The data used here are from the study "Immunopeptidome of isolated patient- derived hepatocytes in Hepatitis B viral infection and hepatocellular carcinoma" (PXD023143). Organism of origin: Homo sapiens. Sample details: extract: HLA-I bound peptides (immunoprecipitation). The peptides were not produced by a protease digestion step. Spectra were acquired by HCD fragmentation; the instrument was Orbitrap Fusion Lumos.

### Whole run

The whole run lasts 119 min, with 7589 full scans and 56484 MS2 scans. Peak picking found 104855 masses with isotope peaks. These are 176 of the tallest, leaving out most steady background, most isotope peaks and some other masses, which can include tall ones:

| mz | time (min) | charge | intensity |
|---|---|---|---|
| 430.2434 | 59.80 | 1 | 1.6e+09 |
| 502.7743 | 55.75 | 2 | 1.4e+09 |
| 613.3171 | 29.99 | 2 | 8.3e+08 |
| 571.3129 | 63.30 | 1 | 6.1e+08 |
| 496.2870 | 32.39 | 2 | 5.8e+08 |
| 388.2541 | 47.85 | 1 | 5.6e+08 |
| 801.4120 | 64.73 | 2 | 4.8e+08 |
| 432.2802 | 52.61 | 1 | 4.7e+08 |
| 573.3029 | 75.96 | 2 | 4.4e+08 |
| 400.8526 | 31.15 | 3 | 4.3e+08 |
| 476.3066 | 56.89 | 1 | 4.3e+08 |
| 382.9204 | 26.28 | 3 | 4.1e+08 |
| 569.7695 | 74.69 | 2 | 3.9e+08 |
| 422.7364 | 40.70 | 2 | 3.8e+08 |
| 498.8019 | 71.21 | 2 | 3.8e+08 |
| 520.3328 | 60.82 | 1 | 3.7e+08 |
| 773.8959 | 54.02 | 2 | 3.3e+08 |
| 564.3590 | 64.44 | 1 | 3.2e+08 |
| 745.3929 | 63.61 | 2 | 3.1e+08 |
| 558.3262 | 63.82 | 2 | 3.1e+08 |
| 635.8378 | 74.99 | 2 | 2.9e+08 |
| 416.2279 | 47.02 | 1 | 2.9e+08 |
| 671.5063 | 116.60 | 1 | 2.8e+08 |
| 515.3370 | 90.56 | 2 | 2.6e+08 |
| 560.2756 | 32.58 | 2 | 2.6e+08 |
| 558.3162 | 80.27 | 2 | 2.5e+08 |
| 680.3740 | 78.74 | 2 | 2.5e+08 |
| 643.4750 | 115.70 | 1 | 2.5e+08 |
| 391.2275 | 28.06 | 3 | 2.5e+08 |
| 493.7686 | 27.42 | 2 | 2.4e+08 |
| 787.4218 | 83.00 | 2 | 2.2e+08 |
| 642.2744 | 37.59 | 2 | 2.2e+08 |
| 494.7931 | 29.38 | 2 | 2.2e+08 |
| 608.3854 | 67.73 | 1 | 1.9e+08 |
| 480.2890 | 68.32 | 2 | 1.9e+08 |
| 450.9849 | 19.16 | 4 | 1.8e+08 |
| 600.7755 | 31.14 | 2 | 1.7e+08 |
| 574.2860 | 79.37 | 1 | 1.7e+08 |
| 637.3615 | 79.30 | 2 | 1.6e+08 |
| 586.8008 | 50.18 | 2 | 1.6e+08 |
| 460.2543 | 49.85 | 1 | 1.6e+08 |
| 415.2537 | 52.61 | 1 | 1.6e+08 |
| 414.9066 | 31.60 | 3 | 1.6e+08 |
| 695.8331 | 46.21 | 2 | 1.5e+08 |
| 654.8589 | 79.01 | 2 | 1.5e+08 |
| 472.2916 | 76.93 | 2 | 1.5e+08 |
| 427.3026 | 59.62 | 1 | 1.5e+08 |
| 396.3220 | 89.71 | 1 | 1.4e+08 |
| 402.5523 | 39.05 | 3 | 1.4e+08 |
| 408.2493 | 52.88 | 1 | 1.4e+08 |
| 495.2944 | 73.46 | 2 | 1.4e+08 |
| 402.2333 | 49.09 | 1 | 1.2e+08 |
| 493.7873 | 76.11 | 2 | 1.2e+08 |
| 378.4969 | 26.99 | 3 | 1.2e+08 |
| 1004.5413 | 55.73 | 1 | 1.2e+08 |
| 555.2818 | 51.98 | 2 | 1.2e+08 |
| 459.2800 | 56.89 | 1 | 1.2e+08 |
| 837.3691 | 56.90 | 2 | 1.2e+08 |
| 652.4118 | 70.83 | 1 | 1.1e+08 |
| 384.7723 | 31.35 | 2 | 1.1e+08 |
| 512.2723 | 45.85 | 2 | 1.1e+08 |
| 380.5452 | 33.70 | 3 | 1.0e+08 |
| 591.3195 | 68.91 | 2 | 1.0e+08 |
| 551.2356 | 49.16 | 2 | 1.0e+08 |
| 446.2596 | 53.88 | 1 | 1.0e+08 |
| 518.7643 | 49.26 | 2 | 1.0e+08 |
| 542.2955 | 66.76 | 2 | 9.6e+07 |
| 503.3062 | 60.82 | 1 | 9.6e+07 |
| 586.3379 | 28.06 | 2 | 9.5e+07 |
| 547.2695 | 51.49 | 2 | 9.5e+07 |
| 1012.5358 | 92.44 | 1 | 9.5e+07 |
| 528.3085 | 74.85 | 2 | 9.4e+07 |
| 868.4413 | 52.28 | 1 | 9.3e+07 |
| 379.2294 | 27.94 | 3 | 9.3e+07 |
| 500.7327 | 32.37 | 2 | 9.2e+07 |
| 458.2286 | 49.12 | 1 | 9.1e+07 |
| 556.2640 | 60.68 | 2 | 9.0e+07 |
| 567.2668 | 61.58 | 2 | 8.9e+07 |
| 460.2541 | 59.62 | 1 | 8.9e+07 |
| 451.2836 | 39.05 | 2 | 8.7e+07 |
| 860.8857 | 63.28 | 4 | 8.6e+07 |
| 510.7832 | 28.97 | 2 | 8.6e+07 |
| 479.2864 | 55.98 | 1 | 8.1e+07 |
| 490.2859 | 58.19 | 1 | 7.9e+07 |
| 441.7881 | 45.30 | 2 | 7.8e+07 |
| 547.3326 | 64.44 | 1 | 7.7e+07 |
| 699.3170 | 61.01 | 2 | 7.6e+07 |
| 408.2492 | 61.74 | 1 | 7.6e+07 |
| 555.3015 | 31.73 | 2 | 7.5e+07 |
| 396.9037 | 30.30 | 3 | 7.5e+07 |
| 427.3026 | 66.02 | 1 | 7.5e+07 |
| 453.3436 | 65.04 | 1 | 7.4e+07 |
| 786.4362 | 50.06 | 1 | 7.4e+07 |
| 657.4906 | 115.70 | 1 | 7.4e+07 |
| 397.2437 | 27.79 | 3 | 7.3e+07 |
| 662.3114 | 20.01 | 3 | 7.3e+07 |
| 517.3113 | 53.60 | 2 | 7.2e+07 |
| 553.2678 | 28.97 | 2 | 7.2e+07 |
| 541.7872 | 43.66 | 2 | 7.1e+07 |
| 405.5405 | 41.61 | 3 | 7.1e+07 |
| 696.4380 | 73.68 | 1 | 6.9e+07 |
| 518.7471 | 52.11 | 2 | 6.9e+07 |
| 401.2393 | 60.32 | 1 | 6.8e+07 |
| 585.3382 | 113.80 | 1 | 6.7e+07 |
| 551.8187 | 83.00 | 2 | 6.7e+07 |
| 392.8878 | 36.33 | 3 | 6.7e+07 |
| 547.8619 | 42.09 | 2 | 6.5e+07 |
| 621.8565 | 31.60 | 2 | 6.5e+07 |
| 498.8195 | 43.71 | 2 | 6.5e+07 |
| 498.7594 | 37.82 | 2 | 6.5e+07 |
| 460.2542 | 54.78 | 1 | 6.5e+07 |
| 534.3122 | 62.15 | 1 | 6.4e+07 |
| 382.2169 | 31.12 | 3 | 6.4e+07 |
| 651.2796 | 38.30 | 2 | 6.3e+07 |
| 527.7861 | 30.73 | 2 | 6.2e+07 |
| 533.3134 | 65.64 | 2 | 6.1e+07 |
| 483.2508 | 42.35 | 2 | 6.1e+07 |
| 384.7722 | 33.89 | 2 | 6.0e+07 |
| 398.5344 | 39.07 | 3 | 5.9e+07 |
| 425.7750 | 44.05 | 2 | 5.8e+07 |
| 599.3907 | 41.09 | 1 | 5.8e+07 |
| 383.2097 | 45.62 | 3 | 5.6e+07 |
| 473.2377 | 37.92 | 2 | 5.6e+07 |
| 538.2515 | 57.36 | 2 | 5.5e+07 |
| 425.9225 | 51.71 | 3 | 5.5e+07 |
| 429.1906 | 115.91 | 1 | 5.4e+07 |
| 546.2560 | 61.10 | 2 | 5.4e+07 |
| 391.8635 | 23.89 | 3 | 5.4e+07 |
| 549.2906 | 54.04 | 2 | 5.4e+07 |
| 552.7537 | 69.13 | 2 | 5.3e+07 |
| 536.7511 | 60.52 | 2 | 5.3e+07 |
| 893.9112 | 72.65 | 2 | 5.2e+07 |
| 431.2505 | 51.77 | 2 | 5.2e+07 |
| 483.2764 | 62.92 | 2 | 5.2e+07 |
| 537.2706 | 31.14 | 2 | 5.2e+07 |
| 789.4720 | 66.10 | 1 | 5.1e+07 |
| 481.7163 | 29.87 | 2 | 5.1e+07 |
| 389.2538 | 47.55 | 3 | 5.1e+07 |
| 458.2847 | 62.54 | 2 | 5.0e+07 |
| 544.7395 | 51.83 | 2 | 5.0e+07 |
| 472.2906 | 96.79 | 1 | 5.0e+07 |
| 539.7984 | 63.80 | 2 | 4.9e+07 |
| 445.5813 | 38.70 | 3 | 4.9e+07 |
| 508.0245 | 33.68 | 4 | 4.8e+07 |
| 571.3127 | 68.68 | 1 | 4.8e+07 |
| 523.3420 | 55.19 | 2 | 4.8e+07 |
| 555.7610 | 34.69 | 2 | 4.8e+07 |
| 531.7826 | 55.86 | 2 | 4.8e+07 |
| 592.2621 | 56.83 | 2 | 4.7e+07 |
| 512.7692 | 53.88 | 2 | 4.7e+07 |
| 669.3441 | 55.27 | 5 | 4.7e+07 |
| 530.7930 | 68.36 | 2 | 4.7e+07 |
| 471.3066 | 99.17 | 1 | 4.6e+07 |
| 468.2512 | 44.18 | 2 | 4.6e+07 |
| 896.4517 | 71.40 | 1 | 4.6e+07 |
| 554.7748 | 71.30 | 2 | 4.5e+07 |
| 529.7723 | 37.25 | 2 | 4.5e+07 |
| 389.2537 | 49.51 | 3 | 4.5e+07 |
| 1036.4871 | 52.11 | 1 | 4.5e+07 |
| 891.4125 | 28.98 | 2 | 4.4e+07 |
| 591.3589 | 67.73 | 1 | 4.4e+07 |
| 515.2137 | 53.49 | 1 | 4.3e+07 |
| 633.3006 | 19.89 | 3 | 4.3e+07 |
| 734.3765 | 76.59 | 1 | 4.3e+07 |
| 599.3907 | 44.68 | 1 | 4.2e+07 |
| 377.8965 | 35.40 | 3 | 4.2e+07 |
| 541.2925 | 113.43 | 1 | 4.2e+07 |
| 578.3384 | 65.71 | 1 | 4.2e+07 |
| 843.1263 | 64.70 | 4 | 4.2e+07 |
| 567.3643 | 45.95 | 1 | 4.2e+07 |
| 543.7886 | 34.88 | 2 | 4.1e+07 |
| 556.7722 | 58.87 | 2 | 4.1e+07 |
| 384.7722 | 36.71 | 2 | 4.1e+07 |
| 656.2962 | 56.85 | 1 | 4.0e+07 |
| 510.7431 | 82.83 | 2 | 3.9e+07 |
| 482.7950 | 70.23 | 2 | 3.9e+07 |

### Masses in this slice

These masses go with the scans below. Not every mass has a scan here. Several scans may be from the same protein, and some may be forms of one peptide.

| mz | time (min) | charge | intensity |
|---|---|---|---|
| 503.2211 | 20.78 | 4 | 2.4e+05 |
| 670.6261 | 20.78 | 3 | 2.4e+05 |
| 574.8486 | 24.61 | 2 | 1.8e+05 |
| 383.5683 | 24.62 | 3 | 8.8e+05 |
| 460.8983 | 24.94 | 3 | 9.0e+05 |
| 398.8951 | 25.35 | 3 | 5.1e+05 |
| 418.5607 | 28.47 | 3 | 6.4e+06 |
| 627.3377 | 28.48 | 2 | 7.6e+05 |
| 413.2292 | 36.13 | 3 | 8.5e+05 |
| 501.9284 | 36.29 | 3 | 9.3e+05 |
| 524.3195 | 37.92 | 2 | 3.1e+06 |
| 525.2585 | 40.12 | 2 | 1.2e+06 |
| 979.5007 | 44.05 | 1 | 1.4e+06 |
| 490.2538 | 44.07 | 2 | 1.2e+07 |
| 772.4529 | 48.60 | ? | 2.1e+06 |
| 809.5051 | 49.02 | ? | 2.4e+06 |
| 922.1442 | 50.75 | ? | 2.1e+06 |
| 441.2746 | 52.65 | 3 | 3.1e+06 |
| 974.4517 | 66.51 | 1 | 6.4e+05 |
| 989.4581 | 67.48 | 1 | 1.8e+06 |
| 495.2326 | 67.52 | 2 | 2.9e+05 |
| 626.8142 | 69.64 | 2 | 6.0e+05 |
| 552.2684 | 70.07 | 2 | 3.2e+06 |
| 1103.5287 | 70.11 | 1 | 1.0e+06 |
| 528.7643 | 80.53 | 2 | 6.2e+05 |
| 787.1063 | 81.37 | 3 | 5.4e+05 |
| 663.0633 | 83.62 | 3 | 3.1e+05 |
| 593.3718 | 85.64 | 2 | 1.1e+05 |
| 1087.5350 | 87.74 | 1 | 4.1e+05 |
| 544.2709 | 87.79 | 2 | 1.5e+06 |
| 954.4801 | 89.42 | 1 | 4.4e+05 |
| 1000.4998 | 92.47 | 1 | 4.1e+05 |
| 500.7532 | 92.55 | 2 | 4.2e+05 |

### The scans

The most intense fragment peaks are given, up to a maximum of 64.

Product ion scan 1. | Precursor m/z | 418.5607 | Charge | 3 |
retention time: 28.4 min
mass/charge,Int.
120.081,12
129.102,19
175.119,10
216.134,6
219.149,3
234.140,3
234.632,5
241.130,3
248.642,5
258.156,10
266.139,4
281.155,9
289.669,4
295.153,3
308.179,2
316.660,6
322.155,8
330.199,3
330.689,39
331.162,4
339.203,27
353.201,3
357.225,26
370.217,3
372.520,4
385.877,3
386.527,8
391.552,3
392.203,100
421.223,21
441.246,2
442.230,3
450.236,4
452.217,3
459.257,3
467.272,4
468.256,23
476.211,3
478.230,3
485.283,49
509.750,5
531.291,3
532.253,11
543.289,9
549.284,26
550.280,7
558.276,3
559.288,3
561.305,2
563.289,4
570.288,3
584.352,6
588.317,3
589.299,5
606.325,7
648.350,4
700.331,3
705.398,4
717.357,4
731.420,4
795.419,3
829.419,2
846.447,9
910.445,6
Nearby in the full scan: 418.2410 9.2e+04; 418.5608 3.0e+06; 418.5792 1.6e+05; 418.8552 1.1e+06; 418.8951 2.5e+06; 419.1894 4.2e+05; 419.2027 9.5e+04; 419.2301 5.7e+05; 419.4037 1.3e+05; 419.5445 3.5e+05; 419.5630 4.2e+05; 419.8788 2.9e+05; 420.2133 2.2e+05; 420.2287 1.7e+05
Proposed peptides: {"KSKDFVQVM(+15.99)R": 0.99}
Source protein: DNA-dependent protein kinase catalytic subunit (PRKDC, P78527)
What each peak is: 120.08 [immonium F]; 175.12 [y1+]; 216.13 [b2+]; 258.16 [y2-CH4SO+]; 295.15 [b5-NH3++]; 322.16 [y2+]; 331.16 [internal-SKD]; 353.20 [b6++]; 357.23 [y3-CH4SO+]; 421.22 [y3+]; 441.25 [b4-H2O+]; 442.23 [b4-NH3+]; 459.26 [b4+]; 478.23 [internal-SKDF]; 485.28 [y4-CH4SO+]; 531.29 [y9-CH4SO++]; 532.25 [y4-NH3+]; 549.28 [y4+]; 563.29 [y9++]; 584.35 [y5-CH4SO+]; 588.32 [b5-H2O+]; 589.30 [b5-NH3+]; 606.33 [b5+]; 648.35 [y5+]; 705.40 [b6+]; 731.42 [y6-CH4SO+]; 795.42 [y6+]; 846.45 [y7-CH4SO+]; 910.45 [y7+]

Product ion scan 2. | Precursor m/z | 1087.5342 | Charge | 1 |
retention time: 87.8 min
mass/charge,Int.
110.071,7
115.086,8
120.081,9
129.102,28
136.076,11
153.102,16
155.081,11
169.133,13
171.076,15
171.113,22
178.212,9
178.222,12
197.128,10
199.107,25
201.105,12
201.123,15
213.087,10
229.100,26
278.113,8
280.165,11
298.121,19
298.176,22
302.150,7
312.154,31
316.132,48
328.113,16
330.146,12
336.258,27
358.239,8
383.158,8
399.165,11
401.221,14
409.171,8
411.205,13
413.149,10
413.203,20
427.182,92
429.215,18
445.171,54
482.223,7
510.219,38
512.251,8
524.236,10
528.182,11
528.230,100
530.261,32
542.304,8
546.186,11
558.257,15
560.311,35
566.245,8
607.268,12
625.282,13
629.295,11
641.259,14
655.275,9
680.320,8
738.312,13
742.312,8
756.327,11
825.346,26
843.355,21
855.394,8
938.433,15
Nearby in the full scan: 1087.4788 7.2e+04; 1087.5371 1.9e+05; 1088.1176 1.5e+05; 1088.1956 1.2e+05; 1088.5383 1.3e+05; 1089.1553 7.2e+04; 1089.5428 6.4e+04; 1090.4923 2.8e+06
Proposed peptides: {"TPVDDPMSLL": 0.99}
Source protein: DNA-binding protein inhibitor ID-2 (ID2, Q02363)
What each peak is: 171.11 [a2+]; 199.11 [b2+]; 298.12 [internal-PMS-H2O]; 298.18 [b3+]; 312.15 [internal-PVD]; 316.13 [internal-PMS]; 328.11 [internal-DDP]; 413.20 [b4+]; 427.18 [internal-PVDD]; 429.22 [internal-PMSL]; 510.22 [b5-H2O+]; 524.24 [internal-PVDDP]; 528.23 [b5+]; 542.30 [y5-H2O+]; 560.31 [y5+]; 607.27 [b6-H2O+]; 625.28 [b6+]; 655.28 [internal-PVDDPM]; 738.31 [b7-H2O+]; 756.33 [b7+]; 825.35 [b8-H2O+]; 843.36 [b8+]; 938.43 [b9-H2O+]

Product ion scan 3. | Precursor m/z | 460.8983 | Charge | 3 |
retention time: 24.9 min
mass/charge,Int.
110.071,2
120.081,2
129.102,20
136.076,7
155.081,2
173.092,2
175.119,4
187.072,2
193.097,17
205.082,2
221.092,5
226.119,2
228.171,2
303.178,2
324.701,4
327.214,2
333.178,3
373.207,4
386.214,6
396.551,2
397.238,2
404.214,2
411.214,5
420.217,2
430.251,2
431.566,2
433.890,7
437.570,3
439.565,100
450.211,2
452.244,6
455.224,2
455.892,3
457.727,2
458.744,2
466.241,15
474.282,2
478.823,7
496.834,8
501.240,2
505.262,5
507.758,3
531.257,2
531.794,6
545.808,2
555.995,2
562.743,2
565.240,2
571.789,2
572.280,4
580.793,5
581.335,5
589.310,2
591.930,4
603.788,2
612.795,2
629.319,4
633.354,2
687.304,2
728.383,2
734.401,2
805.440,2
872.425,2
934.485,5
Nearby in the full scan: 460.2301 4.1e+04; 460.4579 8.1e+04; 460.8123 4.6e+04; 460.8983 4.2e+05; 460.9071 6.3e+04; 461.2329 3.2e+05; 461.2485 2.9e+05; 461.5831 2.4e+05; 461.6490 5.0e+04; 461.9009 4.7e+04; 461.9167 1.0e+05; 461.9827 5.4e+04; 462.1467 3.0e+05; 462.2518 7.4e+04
Proposed peptides: {"RVAFRDADM(+15.99)QR": 0.90}
Source protein: Cytoplasmic 60S subunit biogenesis factor ZNF622 (ZNF622, Q969S3)
What each peak is: 120.08 [b2-NH3++]; 175.12 [y1+]; 303.18 [y2+]; 327.21 [b3+]; 373.21 [b6++]; 386.21 [y3-CH4SO+]; 439.57 [precursor-CH4SO+++]; 450.21 [y3+]; 455.22 [precursor-NH3+++]; 457.73 [b8-NH3++]; 466.24 [b8++]; 474.28 [b4+]; 501.24 [y4-CH4SO+]; 565.24 [y4+]; 572.28 [y5-CH4SO+]; 580.79 [y10-CH4SO++]; 603.79 [b10++]; 612.80 [y10++]; 687.30 [y6-CH4SO+]; 728.38 [b6-NH3+]

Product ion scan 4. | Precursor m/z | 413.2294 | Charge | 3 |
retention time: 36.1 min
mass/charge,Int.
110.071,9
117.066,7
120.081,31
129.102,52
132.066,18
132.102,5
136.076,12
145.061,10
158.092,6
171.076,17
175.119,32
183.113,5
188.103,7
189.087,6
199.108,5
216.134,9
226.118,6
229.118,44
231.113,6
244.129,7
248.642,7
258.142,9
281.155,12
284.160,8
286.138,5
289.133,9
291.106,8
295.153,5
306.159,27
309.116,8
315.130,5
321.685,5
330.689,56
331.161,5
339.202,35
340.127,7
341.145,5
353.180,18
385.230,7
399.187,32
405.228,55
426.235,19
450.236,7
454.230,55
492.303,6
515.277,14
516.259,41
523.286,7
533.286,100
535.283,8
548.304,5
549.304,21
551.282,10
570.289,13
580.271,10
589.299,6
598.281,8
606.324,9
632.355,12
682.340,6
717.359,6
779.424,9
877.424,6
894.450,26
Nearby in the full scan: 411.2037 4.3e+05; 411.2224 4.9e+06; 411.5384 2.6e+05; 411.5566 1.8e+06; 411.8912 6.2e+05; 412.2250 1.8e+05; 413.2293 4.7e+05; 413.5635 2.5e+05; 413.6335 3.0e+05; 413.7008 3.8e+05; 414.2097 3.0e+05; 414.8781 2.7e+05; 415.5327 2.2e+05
Compared with scan 1, the neutral mass is about 15.99 Da lighter. Recurring here: that scan's b2+, b5+ and y1+. Moved by the same mass: that scan's y2+ to 306.16, y3+ to 405.23, y4+ to 533.29, y5+ to 632.36, y6+ to 779.42.
Proposed peptides: {"KSKDFVQVMR": 0.99}
Source protein: DNA-dependent protein kinase catalytic subunit (PRKDC, P78527)
What each peak is: 120.08 [immonium F]; 158.09 [y1-NH3+]; 175.12 [y1+]; 199.11 [b2-NH3+]; 216.13 [b2+]; 289.13 [y2-NH3+]; 295.15 [b5-NH3++]; 306.16 [y2+]; 331.16 [internal-SKD]; 405.23 [y3+]; 515.28 [y4-H2O+]; 516.26 [y4-NH3+]; 533.29 [y4+]; 589.30 [b5-NH3+]; 606.32 [b5+]; 632.36 [y5+]; 779.42 [y6+]; 877.42 [y7-NH3+]; 894.45 [y7+]

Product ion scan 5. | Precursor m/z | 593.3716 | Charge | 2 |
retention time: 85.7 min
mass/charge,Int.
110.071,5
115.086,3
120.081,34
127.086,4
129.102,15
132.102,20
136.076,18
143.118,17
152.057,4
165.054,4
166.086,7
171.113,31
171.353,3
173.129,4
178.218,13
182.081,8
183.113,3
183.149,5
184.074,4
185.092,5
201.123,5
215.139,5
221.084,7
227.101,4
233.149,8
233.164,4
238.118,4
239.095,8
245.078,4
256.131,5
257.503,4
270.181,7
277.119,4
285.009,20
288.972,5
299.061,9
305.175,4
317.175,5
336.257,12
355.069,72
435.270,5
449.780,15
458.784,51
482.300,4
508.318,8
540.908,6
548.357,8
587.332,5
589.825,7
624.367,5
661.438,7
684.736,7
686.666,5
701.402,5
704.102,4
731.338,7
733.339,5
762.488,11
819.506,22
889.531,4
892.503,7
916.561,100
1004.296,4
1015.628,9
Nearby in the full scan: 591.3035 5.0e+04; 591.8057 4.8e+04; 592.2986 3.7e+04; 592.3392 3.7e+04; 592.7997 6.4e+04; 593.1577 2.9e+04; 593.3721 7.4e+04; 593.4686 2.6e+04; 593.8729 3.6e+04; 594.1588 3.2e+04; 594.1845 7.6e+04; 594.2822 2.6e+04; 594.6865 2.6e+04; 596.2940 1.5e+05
Proposed peptides: {"AVVPGTLLLFR": 0.99}
Source protein: B-cell antigen receptor complex-associated protein alpha chain (CD79A, P11912)
What each peak is: 120.08 [immonium F]; 143.12 [a2+]; 171.11 [b2+]; 215.14 [internal-TL]; 238.12 [internal-PGT-H2O]; 256.13 [internal-PGT]; 270.18 [b3+]; 435.27 [y3+]; 449.78 [y8-H2O++]; 458.78 [y8++]; 482.30 [internal-PGTLL]; 508.32 [y9++]; 548.36 [y4+]; 661.44 [y5+]; 762.49 [y6+]; 819.51 [y7+]; 916.56 [y8+]; 1015.63 [y9+]

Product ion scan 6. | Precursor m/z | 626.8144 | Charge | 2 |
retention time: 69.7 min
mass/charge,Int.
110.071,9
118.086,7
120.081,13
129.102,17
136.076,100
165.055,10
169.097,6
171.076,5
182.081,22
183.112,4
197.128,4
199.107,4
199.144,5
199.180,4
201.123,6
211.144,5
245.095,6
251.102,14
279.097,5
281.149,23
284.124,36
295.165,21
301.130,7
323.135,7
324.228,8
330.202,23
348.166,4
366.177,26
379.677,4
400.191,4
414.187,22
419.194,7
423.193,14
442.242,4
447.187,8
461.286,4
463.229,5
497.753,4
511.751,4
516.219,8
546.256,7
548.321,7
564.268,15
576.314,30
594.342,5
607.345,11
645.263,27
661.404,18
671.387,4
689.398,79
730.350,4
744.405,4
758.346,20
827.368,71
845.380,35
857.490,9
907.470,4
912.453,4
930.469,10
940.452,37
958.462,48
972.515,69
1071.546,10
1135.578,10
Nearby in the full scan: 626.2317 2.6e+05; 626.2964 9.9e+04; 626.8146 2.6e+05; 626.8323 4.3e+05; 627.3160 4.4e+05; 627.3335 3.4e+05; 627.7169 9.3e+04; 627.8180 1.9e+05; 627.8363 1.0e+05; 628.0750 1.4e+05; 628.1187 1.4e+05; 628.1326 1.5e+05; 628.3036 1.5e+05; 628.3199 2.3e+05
Proposed peptides: {"HYSQELSLLY": 0.99}
Source protein: DNA-dependent protein kinase catalytic subunit (PRKDC, P78527)
What each peak is: 110.07 [immonium H]; 136.08 [immonium Y]; 182.08 [y1+]; 183.11 [internal-LS-H2O]; 201.12 [internal-LS]; 251.10 [internal-YS]; 295.17 [y2+]; 301.13 [b2+]; 323.14 [b5++]; 379.68 [b6++]; 414.19 [b7-H2O++]; 423.19 [b7++]; 516.22 [b4+]; 645.26 [b5+]; 730.35 [a6+]; 758.35 [b6+]; 827.37 [b7-H2O+]; 845.38 [b7+]; 930.47 [a8+]; 940.45 [b8-H2O+]; 958.46 [b8+]; 1071.55 [b9+]

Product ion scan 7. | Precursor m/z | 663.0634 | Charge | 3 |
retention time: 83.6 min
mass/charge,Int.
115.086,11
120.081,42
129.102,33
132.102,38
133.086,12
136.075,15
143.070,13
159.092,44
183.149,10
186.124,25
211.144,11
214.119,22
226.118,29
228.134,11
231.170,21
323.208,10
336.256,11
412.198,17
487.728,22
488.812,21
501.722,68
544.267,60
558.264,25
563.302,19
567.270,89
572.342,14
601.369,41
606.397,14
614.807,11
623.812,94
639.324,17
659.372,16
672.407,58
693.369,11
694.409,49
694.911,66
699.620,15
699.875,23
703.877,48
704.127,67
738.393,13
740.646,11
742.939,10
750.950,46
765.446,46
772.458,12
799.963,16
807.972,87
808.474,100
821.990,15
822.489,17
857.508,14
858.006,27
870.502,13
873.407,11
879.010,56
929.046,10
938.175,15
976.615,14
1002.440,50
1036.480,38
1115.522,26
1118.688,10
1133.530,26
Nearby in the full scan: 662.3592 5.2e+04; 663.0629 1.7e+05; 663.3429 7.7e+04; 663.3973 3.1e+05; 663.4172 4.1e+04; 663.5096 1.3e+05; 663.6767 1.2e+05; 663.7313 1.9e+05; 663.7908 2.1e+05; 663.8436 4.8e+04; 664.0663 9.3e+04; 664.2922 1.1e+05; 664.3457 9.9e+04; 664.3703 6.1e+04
Proposed peptides: {"AAPPKAVLKLEPQWINVL": 0.90}
Source protein: Low affinity immunoglobulin gamma Fc region receptor II-b (FCGR2B, P31994) (or a close relative)
What each peak is: 115.09 [a2+]; 132.10 [y1+]; 159.09 [immonium W]; 231.17 [y2+]; 672.41 [b13++]; 765.45 [b14++]; 821.99 [b15++]; 822.49 [b15++ 13C]; 870.50 [b16-NH3++]; 879.01 [b16++]; 1118.69 [b11+]

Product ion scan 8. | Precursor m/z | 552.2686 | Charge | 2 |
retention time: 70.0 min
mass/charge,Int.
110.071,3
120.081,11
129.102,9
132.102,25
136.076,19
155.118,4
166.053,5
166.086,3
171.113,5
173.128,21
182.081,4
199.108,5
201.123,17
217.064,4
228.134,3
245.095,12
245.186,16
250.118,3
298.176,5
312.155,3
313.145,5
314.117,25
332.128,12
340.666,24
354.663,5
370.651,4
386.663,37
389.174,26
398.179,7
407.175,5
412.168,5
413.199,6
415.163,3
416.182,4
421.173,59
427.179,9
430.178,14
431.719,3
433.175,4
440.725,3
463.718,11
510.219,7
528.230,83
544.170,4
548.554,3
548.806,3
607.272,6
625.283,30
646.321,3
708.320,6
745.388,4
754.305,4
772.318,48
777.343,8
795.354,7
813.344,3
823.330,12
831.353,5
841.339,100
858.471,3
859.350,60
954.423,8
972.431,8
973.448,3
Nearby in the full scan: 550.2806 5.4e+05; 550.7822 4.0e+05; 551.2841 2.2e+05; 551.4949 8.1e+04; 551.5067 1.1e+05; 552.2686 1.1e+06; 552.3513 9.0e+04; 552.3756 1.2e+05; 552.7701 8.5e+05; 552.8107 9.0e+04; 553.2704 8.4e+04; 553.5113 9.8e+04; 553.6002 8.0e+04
Against scan 2, the neutral mass is about 16.00 Da heavier. Shared peaks include that scan's b2+, b3+, b4+, b5+ and b6+. Moved by the same mass: scan 2's b7+ to 772.32, b8+ to 859.35.
Proposed peptides: {"TPVDDPM(+15.99)SLL": 0.90, "PTVDDPM(+15.99)SLL": 0.05}
Source protein: DNA-binding protein inhibitor ID-2 (ID2, Q02363)
What each peak is for the leading candidate: 132.10 [y1+]; 171.11 [a2+]; 173.13 [internal-SL-CO]; 199.11 [b2+]; 201.12 [internal-SL]; 245.10 [internal-PM(+15.99)]; 245.19 [y2+]; 298.18 [b3+]; 312.16 [internal-PVD]; 314.12 [internal-PM(+15.99)S-H2O]; 332.13 [internal-PM(+15.99)S]; 413.20 [b4+]; 427.18 [internal-PVDD]; 510.22 [b5-H2O+]; 528.23 [b5+]; 607.27 [b6-H2O+]; 625.28 [b6+]; 708.32 [b7-CH4SO+]; 754.31 [b7-H2O+]; 772.32 [b7+]; 795.35 [b8-CH4SO+]; 831.35 [a8+]; 841.34 [b8-H2O+]; 859.35 [b8+]; 954.42 [b9-H2O+]; 972.43 [b9+]

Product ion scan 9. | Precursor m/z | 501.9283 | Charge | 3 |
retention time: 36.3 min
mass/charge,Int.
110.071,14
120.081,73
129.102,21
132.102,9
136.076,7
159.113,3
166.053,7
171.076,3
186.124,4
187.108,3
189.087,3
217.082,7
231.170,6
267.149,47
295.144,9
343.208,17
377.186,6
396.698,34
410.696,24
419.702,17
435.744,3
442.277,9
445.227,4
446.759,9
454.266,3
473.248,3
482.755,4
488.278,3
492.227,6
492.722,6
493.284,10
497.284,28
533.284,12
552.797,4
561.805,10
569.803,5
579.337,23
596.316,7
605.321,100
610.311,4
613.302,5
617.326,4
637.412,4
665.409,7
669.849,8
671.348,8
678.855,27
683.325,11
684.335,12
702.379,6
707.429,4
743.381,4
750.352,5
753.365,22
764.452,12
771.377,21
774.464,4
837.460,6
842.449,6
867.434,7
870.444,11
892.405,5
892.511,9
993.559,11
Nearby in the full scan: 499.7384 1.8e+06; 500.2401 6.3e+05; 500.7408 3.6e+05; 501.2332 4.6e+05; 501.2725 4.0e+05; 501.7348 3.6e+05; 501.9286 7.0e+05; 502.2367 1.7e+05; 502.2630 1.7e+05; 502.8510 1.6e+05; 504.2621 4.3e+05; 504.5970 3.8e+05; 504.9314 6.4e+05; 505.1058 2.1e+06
Proposed peptides: {"FFSETGAGKHVPRA": 0.99}
Source protein: Tubulin alpha-1A chain (TUBA1A, Q71U36) (or a close relative)
What each peak is: 110.07 [immonium H]; 120.08 [immonium F]; 186.12 [internal-GK]; 189.09 [internal-SE-CO]; 217.08 [internal-SE]; 267.15 [a2+]; 295.14 [b2+]; 343.21 [y3+]; 442.28 [y4+]; 446.76 [y9++]; 488.28 [y10-H2O++]; 497.28 [y10++]; 552.80 [y11-H2O++]; 561.81 [y11++]; 579.34 [y5+]; 596.32 [y12-H2O++]; 605.32 [y12++]; 669.85 [y13-H2O++]; 678.86 [y13++]; 707.43 [y6+]; 764.45 [y7+]; 892.51 [y9+]; 993.56 [y10+]

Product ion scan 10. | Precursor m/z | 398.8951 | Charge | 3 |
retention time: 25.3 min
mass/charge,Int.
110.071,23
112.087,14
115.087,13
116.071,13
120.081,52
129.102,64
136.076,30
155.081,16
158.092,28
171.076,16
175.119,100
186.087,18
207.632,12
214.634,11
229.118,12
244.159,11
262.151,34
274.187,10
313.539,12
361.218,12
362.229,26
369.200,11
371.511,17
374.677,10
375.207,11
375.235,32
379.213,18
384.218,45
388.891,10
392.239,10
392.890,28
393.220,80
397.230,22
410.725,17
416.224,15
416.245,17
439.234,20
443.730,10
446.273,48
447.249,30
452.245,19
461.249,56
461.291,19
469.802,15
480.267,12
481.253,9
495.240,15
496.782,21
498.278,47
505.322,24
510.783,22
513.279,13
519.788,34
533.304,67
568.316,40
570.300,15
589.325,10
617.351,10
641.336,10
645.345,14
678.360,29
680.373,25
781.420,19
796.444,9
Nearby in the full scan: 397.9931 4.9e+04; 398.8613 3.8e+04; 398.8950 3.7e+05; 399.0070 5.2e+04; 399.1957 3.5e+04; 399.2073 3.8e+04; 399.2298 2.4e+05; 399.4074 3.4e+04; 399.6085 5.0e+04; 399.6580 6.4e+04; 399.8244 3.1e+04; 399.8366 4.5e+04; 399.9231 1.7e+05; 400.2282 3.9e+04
Proposed peptides: {"RTRTFSATVR": 0.99}
Source protein: Calcium-regulated heat-stable protein 1 (CARHSP1, Q9Y2V2)
What each peak is: 112.09 [immonium R-NH3]; 120.08 [immonium F]; 158.09 [y1-NH3+]; 175.12 [y1+]; 207.63 [b3++]; 214.63 [y4-H2O++]; 274.19 [y2+]; 375.21 [b6++]; 375.24 [y3+]; 392.89 [precursor-H2O+++]; 393.22 [precursor-NH3+++]; 397.23 [b3-NH3+]; 410.73 [b7++]; 446.27 [y4+]; 452.25 [b8-H2O++]; 461.25 [b8++]; 498.28 [b4-NH3+]; 510.78 [b9++]; 519.79 [y9++]; 533.30 [y5+]; 645.35 [b5-NH3+]; 680.37 [y6+]; 781.42 [y7+]

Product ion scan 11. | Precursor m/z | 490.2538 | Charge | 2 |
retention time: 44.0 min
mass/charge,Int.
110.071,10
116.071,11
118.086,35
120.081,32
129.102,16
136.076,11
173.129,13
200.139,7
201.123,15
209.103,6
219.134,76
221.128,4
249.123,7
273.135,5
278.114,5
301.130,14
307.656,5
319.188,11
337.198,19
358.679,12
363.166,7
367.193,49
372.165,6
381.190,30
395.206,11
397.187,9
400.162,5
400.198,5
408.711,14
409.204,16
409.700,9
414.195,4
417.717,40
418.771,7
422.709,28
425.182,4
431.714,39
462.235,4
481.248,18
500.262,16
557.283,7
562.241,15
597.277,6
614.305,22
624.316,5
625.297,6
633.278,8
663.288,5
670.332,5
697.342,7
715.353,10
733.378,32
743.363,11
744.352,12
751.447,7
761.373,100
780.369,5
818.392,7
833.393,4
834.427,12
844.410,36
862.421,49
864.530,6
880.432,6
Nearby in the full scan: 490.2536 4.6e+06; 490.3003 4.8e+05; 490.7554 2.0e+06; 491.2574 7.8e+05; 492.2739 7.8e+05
Proposed peptides: {"KAHYGGFTV": 0.99}
Source protein: Fibrinogen beta chain (FGB, P02675)
What each peak is: 110.07 [immonium H]; 118.09 [y1+]; 120.08 [immonium F]; 136.08 [immonium Y]; 200.14 [b2+]; 201.12 [y2-H2O+]; 209.10 [internal-AH]; 219.13 [y2+]; 221.13 [internal-FT-CO]; 249.12 [internal-FT]; 273.14 [internal-HY-CO]; 278.11 [internal-YGG]; 301.13 [internal-HY]; 307.66 [b6++]; 319.19 [b3-H2O+]; 337.20 [b3+]; 363.17 [internal-GGFT]; 372.17 [internal-AHY]; 381.19 [b7++]; 422.71 [b8-H2O++]; 425.18 [internal-YGGF]; 431.71 [b8++]; 462.24 [y5-H2O+]; 481.25 [precursor-H2O++]; 500.26 [b4+]; 557.28 [b5+]; 597.28 [b6-NH3+]; 614.31 [b6+]; 625.30 [y6-H2O+]; 733.38 [a7+]; 743.36 [b7-H2O+]; 744.35 [b7-NH3+]; 761.37 [b7+]; 780.37 [y7+]; 833.39 [y8-H2O+]; 834.43 [a8+]; 844.41 [b8-H2O+]; 862.42 [b8+]

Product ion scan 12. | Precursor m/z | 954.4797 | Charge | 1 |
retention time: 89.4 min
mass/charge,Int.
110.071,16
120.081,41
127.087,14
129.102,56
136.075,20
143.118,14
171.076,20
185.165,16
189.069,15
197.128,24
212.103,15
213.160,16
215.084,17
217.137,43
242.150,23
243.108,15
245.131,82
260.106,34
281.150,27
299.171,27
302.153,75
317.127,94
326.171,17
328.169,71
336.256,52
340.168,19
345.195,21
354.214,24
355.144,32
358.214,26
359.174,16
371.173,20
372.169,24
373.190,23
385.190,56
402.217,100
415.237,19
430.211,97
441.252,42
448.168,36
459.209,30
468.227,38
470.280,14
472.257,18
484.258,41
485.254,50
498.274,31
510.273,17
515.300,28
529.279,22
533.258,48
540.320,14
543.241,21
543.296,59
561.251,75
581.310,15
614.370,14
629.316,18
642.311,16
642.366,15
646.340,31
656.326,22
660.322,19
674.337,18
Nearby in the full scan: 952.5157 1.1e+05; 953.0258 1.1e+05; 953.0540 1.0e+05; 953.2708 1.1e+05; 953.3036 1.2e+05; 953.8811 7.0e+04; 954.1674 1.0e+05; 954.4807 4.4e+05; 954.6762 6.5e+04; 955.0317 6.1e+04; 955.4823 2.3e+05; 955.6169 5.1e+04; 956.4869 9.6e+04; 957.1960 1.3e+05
Proposed peptides: {"GAMGIMLVY": 0.98}
Source protein: Ras-related protein Rab-8A (RAB8A, P61006) (or a close relative)
What each peak is: 136.08 [immonium Y]; 260.11 [b3+]; 281.15 [y2+]; 317.13 [b4+]; 402.22 [a5+]; 430.21 [b5+]; 533.26 [a6+]; 543.24 [b6-H2O+]; 561.25 [b6+]; 646.34 [a7+]; 656.33 [b7-H2O+]; 674.34 [b7+]

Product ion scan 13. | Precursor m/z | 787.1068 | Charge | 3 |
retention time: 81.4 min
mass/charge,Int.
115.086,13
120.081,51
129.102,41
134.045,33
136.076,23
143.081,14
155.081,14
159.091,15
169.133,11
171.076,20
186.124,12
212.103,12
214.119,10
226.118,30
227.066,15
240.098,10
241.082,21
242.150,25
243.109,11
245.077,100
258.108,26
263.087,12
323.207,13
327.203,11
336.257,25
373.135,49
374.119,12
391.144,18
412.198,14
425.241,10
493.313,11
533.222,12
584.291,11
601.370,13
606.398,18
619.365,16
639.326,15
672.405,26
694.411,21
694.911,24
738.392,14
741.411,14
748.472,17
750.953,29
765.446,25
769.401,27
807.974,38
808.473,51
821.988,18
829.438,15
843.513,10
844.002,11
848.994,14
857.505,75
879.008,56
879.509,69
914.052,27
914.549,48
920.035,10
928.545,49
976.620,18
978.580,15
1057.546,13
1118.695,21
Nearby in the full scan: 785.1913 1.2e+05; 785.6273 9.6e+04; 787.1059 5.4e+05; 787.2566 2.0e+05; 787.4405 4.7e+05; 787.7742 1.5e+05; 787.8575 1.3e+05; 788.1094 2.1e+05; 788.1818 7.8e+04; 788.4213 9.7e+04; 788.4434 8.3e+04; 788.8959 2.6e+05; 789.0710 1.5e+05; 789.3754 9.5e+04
Relative to scan 7, the neutral mass is about 372.13 Da heavier. The peaks in common include that scan's b11+, b13++, b14++, b15++ and b16++.
Proposed peptides: {"AAPPKAVLKLEPQWINVLQED": 0.99}
Source protein: Low affinity immunoglobulin gamma Fc region receptor II-b (FCGR2B, P31994) (or a close relative)
What each peak is: 115.09 [a2+]; 134.05 [y1+]; 143.08 [b2+]; 159.09 [immonium W]; 245.08 [y2-H2O+]; 263.09 [y2+]; 323.21 [internal-PPK]; 327.20 [internal-INV]; 373.14 [y3-H2O+]; 374.12 [y3-NH3+]; 391.14 [y3+]; 412.20 [internal-PQW]; 493.31 [internal-PPKAV]; 606.40 [internal-PPKAVL]; 639.33 [internal-PQWIN]; 672.41 [b13++]; 738.39 [internal-PQWINV]; 748.47 [b8+]; 765.45 [b14++]; 821.99 [b15++]; 879.01 [b16++]; 879.51 [b16++ 13C]; 920.04 [b17-NH3++]; 928.55 [b17++]; 1118.70 [b11+]

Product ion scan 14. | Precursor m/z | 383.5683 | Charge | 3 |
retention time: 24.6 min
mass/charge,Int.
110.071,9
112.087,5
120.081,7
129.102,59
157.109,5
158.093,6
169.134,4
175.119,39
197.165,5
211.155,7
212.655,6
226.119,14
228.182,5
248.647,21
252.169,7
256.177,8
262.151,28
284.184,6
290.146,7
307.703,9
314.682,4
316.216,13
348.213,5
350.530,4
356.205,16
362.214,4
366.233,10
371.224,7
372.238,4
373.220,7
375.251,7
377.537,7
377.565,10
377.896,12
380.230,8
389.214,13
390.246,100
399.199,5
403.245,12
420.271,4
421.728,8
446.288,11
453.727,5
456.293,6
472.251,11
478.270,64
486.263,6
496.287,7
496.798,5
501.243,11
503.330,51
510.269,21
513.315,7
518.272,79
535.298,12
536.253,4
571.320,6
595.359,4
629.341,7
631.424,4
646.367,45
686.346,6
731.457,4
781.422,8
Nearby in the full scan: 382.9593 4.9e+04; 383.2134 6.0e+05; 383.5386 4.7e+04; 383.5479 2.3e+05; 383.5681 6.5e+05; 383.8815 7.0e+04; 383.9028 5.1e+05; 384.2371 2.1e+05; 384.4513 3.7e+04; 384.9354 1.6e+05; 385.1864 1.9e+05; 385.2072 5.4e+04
Proposed peptides: {"RVFDKIKSR": 0.99}
Source protein: Zinc finger protein 541 (ZNF541, Q9H0D2)
What each peak is: 112.09 [immonium R-NH3]; 120.08 [b2-NH3++]; 157.11 [y1-H2O+]; 158.09 [y1-NH3+]; 175.12 [y1+]; 228.18 [a2+]; 252.17 [y4++]; 256.18 [b2+]; 262.15 [y2+]; 307.70 [y5-NH3++]; 314.68 [b5-H2O++]; 316.22 [y5++]; 371.22 [b6-H2O++]; 372.24 [y3-H2O+]; 373.22 [y3-NH3+]; 375.25 [a3+]; 377.57 [precursor-H2O+++]; 377.90 [precursor-NH3+++]; 380.23 [b6++]; 390.25 [y3+]; 403.25 [b3+]; 496.80 [y8++]; 501.24 [b4-NH3+]; 503.33 [y4+]; 518.27 [b4+]; 629.34 [b5-NH3+]; 631.42 [y5+]; 646.37 [b5+]

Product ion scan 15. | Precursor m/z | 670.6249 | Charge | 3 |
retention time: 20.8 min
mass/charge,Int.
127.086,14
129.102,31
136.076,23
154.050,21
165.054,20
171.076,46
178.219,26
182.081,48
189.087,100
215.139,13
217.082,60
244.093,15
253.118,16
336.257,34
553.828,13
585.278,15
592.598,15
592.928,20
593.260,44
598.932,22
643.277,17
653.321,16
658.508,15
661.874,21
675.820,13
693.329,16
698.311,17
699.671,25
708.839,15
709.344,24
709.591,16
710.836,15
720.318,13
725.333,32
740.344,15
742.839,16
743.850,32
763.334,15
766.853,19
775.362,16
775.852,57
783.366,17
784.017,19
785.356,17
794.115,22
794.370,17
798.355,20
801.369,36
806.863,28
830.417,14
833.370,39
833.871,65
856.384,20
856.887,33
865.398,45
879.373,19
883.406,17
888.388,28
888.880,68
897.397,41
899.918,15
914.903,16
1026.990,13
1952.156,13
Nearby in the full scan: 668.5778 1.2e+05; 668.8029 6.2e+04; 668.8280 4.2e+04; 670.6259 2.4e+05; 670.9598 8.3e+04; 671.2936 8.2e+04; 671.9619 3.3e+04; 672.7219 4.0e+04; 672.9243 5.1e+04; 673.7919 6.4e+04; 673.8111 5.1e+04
Proposed peptides: {"SEQDTGQM(+15.99)HRQKADEAY": 0.90}
Source protein: Pyruvate carboxylase, mitochondrial (PC, P11498)
What each peak is: 136.08 [immonium Y]; 182.08 [y1+]; 189.09 [a2+]; 217.08 [b2+]; 253.12 [y2+]; 693.33 [y12-CH4SO++]; 725.33 [y12++]; 743.85 [y13-CH4SO++]; 766.85 [y13-H2O++]; 775.85 [y13++]; 801.37 [y14-CH4SO++]; 833.37 [y14++]; 833.87 [y14++ 13C]; 865.40 [y15-CH4SO++]; 879.37 [b15++]; 888.39 [y15-H2O++]; 888.88 [y15-NH3++]; 897.40 [y15++]; 914.90 [b16++]

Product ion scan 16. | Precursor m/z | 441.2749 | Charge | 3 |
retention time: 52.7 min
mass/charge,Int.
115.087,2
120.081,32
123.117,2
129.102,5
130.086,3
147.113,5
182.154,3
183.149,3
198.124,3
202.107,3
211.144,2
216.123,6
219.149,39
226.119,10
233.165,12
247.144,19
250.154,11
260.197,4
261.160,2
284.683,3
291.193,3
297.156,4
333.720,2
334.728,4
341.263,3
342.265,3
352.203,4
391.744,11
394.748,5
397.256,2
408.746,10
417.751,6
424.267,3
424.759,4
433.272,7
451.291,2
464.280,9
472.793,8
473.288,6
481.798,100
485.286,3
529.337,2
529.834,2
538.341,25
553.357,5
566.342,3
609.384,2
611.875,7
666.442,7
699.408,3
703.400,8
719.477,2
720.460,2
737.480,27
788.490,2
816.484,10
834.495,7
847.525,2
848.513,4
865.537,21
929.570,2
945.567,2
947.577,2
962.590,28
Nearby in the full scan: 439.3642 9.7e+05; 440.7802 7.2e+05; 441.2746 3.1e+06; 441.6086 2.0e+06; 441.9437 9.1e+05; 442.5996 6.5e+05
Proposed peptides: {"VFLPQAIRHLK": 0.99}
Source protein: Speckle targeted PIP5K1A-regulated poly(A) polymerase (TUT1, Q9H6E5)
What each peak is: 120.08 [immonium F]; 129.10 [y1-H2O+]; 130.09 [y1-NH3+]; 147.11 [y1+]; 183.15 [internal-LP-CO]; 198.12 [internal-PQ-CO]; 211.14 [internal-LP]; 219.15 [a2+]; 226.12 [internal-PQ]; 233.17 [internal-FL-CO]; 247.14 [b2+]; 260.20 [y2+]; 261.16 [internal-FL]; 297.16 [internal-PQA]; 333.72 [y5++]; 397.26 [y3+]; 424.76 [y7-NH3++]; 433.27 [y7++]; 473.29 [y8-NH3++]; 481.80 [y8++]; 538.34 [y9++]; 553.36 [y4+]; 566.34 [internal-PQAIR]; 611.88 [y10++]; 666.44 [y5+]; 703.40 [internal-PQAIRH]; 737.48 [y6+]; 848.51 [y7-NH3+]; 865.54 [y7+]; 945.57 [y8-NH3+]; 962.59 [y8+]

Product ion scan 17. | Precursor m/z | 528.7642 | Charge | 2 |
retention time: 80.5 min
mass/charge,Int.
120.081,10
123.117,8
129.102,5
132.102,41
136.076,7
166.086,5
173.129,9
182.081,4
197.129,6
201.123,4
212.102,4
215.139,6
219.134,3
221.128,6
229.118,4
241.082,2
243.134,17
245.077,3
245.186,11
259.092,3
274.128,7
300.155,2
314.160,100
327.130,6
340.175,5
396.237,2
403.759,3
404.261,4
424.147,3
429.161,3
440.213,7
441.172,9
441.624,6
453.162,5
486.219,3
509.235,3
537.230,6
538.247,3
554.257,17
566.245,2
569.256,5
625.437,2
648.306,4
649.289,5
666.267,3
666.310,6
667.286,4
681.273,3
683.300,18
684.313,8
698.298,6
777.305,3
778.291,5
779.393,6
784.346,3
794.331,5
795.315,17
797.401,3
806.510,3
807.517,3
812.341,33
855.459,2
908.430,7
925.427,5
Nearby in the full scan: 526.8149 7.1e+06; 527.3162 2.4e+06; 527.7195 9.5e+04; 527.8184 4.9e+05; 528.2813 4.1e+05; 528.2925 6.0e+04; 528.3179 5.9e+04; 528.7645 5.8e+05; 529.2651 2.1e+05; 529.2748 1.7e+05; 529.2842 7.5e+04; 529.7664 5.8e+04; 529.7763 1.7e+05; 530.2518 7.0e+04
Proposed peptides: {"NPDNLEELL": 0.99}
Source protein: Kinesin-associated protein 3 (KIFAP3, Q92845)
What each peak is: 132.10 [y1+]; 212.10 [b2+]; 245.19 [y2+]; 327.13 [b3+]; 424.15 [b4-NH3+]; 440.21 [internal-PDNL]; 441.17 [b4+]; 486.22 [internal-NLEE]; 537.23 [b5-NH3+]; 554.26 [b5+]; 569.26 [internal-PDNLE]; 666.27 [b6-NH3+]; 683.30 [b6+]; 698.30 [internal-PDNLEE]; 784.35 [a7+]; 794.33 [b7-H2O+]; 795.32 [b7-NH3+]; 812.34 [b7+]; 925.43 [b8+]

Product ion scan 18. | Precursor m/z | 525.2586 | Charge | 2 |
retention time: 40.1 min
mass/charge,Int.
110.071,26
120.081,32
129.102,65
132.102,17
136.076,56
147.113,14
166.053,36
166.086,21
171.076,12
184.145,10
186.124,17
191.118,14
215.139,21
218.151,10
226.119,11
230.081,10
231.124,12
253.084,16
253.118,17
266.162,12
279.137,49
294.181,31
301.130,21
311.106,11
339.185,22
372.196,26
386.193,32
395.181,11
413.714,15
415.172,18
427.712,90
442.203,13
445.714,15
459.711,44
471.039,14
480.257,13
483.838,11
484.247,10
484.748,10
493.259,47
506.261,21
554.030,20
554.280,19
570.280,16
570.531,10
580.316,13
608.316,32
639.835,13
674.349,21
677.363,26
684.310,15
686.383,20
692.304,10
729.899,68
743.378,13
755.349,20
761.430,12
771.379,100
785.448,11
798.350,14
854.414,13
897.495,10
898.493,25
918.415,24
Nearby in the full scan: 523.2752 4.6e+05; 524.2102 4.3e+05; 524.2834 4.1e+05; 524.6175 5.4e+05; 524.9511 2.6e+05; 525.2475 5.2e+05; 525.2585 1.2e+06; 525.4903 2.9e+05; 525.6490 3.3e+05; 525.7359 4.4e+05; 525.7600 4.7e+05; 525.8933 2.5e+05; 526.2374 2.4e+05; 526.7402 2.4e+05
Proposed peptides: {"KHDVGAYM(+15.99)L": 0.99}
Source protein: DNA-dependent protein kinase catalytic subunit (PRKDC, P78527)
What each peak is: 110.07 [immonium H]; 132.10 [y1+]; 136.08 [immonium Y]; 215.14 [y2-CH4SO+]; 266.16 [b2+]; 279.14 [y2+]; 386.19 [b7++]; 442.20 [y3+]; 459.71 [b8++]; 480.26 [b4+]; 493.26 [precursor-CH4SO++]; 506.26 [y5-CH4SO+]; 608.32 [b6+]; 771.38 [b7+]; 854.41 [b8-CH4SO+]; 918.42 [b8+]

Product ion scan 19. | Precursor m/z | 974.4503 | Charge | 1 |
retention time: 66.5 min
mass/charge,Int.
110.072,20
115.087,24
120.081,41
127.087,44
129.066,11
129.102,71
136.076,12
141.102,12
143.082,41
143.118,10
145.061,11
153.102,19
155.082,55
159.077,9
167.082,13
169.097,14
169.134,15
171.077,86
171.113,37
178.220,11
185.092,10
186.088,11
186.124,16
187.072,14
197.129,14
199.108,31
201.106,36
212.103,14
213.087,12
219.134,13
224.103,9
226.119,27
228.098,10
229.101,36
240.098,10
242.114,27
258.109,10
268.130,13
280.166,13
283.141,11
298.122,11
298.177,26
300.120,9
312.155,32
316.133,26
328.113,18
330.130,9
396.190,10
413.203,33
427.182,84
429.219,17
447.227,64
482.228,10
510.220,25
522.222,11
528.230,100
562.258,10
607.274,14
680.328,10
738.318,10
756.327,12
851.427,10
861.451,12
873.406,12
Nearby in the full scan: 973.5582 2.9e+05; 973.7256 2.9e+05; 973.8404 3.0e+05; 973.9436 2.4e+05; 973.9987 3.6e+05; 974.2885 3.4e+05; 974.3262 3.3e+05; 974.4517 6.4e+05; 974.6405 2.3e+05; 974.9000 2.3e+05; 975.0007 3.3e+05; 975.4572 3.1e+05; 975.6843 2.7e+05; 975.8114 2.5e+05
Against scan 2, the neutral mass is about 113.08 Da lighter. Shared peaks include scan 2's b2+, b3+, b4+, b5+ and b7+. Shifted by that mass: scan 2's y5+ to 447.23 (y4+ here).
Proposed peptides: {"TPVDDPMSL": 0.99}
Source protein: DNA-binding protein inhibitor ID-2 (ID2, Q02363)
What each peak is: 171.11 [a2+]; 199.11 [b2+]; 219.13 [y2+]; 298.12 [internal-PMS-H2O]; 298.18 [b3+]; 312.16 [internal-PVD]; 316.13 [internal-PMS]; 328.11 [internal-DDP]; 330.13 [internal-VDD]; 413.20 [b4+]; 427.18 [internal-PVDD]; 429.22 [y4-H2O+]; 447.23 [y4+]; 510.22 [b5-H2O+]; 528.23 [b5+]; 562.26 [y5+]; 607.27 [b6-H2O+]; 738.32 [b7-H2O+]; 756.33 [b7+]; 873.41 [y8+]

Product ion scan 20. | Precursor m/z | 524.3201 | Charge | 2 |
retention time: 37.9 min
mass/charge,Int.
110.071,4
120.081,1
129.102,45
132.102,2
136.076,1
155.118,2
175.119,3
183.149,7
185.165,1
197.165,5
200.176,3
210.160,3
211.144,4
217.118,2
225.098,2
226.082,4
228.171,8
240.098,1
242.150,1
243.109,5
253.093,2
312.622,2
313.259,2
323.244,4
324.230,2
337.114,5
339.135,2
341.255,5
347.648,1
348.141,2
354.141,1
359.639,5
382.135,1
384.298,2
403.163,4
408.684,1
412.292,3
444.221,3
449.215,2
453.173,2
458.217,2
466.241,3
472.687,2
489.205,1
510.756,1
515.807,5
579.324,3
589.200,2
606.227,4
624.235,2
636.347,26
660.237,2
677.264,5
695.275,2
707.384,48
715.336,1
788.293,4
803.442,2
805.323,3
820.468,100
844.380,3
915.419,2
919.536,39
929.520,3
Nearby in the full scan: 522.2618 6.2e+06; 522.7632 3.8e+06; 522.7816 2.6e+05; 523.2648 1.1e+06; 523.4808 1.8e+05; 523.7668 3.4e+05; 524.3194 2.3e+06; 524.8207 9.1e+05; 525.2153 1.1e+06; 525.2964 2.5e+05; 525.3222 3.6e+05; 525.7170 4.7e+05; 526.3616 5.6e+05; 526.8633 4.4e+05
Proposed peptides: {"KVIAGLYQR": 0.99}
Source protein: DNA-dependent protein kinase catalytic subunit (PRKDC, P78527)
What each peak is: 136.08 [immonium Y]; 175.12 [y1+]; 200.18 [a2+]; 210.16 [b2-H2O+]; 211.14 [b2-NH3+]; 228.17 [b2+]; 242.15 [internal-IAG]; 313.26 [a3+]; 323.24 [b3-H2O+]; 324.23 [b3-NH3+]; 341.26 [b3+]; 384.30 [a4+]; 412.29 [b4+]; 449.22 [y3-NH3+]; 466.24 [y3+]; 515.81 [precursor-NH3++]; 579.32 [y4+]; 636.35 [y5+]; 707.38 [y6+]; 803.44 [y7-NH3+]; 820.47 [y7+]; 919.54 [y8+]

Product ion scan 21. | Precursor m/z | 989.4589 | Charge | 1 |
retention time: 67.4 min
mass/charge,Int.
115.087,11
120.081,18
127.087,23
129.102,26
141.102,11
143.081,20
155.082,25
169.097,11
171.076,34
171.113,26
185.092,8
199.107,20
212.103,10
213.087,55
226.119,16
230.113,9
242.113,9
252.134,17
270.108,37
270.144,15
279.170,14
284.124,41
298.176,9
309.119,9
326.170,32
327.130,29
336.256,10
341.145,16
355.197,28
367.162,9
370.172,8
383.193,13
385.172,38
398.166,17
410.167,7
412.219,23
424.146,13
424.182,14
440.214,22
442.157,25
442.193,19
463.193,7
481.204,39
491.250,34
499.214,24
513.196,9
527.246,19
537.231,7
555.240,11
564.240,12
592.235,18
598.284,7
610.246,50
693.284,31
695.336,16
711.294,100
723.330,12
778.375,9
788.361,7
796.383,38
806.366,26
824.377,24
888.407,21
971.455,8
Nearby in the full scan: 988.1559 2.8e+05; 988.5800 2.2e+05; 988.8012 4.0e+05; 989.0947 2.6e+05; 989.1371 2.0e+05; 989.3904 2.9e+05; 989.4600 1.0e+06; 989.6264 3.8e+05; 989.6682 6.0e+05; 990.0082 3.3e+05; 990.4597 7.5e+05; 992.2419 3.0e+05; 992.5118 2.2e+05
Proposed peptides: {"TPADGGPDIF": 0.99}
Source protein: Calcium-regulated heat-stable protein 1 (CARHSP1, Q9Y2V2)
What each peak is: 120.08 [immonium F]; 171.11 [a2+]; 199.11 [b2+]; 212.10 [internal-GGP]; 270.11 [internal-GPD]; 270.14 [b3+]; 279.17 [y2+]; 284.12 [internal-PAD]; 326.17 [internal-PDI]; 327.13 [internal-DGGP]; 341.15 [internal-PADG]; 383.19 [internal-GPDI]; 385.17 [b4+]; 398.17 [internal-PADGG]; 424.18 [b5-H2O+]; 442.19 [b5+]; 481.20 [b6-H2O+]; 491.25 [y4+]; 499.21 [b6+]; 693.28 [b8-H2O+]; 711.29 [b8+]; 796.38 [a9+]; 806.37 [b9-H2O+]; 824.38 [b9+]; 888.41 [y9+]; 971.46 [precursor-H2O+]

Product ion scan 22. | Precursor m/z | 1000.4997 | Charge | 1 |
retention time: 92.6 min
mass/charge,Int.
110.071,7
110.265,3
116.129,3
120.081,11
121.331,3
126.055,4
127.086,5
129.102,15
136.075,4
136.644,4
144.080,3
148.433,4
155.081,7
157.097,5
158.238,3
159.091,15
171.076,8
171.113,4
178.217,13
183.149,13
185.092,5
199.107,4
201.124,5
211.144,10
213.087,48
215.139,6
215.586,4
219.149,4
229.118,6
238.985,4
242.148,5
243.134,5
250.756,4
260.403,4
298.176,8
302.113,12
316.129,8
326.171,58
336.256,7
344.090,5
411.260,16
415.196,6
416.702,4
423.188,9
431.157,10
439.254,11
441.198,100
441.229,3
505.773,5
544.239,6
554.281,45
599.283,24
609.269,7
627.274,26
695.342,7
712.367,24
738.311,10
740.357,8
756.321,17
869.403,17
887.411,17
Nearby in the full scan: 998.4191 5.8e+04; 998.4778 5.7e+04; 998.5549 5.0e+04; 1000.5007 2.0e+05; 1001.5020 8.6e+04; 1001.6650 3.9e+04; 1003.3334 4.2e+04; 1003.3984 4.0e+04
Proposed peptides: {"IPDLDWEL": 0.95}
Source protein: Kinesin-associated protein 3 (KIFAP3, Q92845)
What each peak is: 159.09 [immonium W]; 183.15 [a2+]; 211.14 [b2+]; 243.13 [y2-H2O+]; 298.18 [a3+]; 326.17 [b3+]; 411.26 [a4+]; 415.20 [internal-LDW]; 431.16 [internal-DWE]; 439.25 [b4+]; 441.20 [internal-PDLD]; 544.24 [y4-H2O+]; 554.28 [b5+]; 627.27 [internal-PDLDW]; 712.37 [a6+]; 740.36 [b6+]; 756.32 [internal-PDLDWE]; 869.40 [b7+]; 887.41 [y7+]

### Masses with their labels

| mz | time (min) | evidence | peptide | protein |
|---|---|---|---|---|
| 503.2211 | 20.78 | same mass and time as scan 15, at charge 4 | SEQDTGQM(+15.99)HRQKADEAY | PC |
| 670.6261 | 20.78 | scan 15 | SEQDTGQM(+15.99)HRQKADEAY | PC |
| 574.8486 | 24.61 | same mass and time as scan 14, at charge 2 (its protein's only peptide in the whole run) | RVFDKIKSR | ZNF541 (rests on one peptide) |
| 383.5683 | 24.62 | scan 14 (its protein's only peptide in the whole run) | RVFDKIKSR | ZNF541 (rests on one peptide) |
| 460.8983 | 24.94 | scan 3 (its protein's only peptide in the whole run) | RVAFRDADM(+15.99)QR | ZNF622 (rests on one peptide) |
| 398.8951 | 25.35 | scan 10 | RTRTFSATVR | CARHSP1 |
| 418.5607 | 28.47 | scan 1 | KSKDFVQVM(+15.99)R | PRKDC |
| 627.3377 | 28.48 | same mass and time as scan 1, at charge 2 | KSKDFVQVM(+15.99)R | PRKDC |
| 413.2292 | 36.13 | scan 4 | KSKDFVQVMR | PRKDC |
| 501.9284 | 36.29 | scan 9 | FFSETGAGKHVPRA | TUBA1A (or a close relative) |
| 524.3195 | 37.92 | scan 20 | KVIAGLYQR | PRKDC |
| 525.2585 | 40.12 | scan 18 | KHDVGAYM(+15.99)L | PRKDC |
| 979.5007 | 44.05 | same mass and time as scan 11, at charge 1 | KAHYGGFTV | FGB |
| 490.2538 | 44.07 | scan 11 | KAHYGGFTV | FGB |
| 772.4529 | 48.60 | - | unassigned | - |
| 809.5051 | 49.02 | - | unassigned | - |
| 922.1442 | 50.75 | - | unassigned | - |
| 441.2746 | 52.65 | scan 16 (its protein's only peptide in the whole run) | VFLPQAIRHLK | TUT1 (rests on one peptide) |
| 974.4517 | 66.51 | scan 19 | TPVDDPMSL | ID2 |
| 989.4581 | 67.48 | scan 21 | TPADGGPDIF | CARHSP1 |
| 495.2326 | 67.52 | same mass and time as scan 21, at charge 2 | TPADGGPDIF | CARHSP1 |
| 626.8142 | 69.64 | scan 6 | HYSQELSLLY | PRKDC |
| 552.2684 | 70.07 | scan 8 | TPVDDPM(+15.99)SLL | ID2 |
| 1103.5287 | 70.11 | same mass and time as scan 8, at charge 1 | TPVDDPM(+15.99)SLL | ID2 |
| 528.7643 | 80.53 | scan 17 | NPDNLEELL | KIFAP3 |
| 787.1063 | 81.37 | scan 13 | AAPPKAVLKLEPQWINVLQED | FCGR2B (or a close relative) |
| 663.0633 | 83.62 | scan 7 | AAPPKAVLKLEPQWINVL | FCGR2B (or a close relative) |
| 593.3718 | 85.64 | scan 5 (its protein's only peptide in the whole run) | AVVPGTLLLFR | CD79A (rests on one peptide) |
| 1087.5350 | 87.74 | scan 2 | TPVDDPMSLL | ID2 |
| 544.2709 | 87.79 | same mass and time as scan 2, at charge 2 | TPVDDPMSLL | ID2 |
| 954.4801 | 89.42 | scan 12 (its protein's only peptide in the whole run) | GAMGIMLVY | RAB8A (or a close relative) (rests on one peptide) |
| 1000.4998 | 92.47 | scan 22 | IPDLDWEL | KIFAP3 |
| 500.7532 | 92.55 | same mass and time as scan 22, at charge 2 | IPDLDWEL | KIFAP3 |

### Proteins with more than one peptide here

- Scans 1, 4, 6, 18 and 20: 4 peptides of DNA-dependent protein kinase catalytic subunit (PRKDC, P78527). These scans cover residues 2416-2425, 3081-3090, 3372-3380 and 3849-3857 of its 4128 residues.
- Scans 2, 8 and 19: 2 peptides of DNA-binding protein inhibitor ID-2 (ID2, Q02363). These scans cover residues 27-36 of its 134 residues.
- Scans 7 and 13: 2 peptides of Low affinity immunoglobulin gamma Fc region receptor II-b (FCGR2B, P31994). These scans cover residues 45-65 of its 310 residues. Each could also come from a close relative.
- Scans 10 and 21: 2 peptides of Calcium-regulated heat-stable protein 1 (CARHSP1, Q9Y2V2). These scans cover residues 47-56 and 80-89 of its 147 residues.
- Scans 17 and 22: 2 peptides of Kinesin-associated protein 3 (KIFAP3, Q92845). These scans cover residues 162-170 and 533-540 of its 792 residues.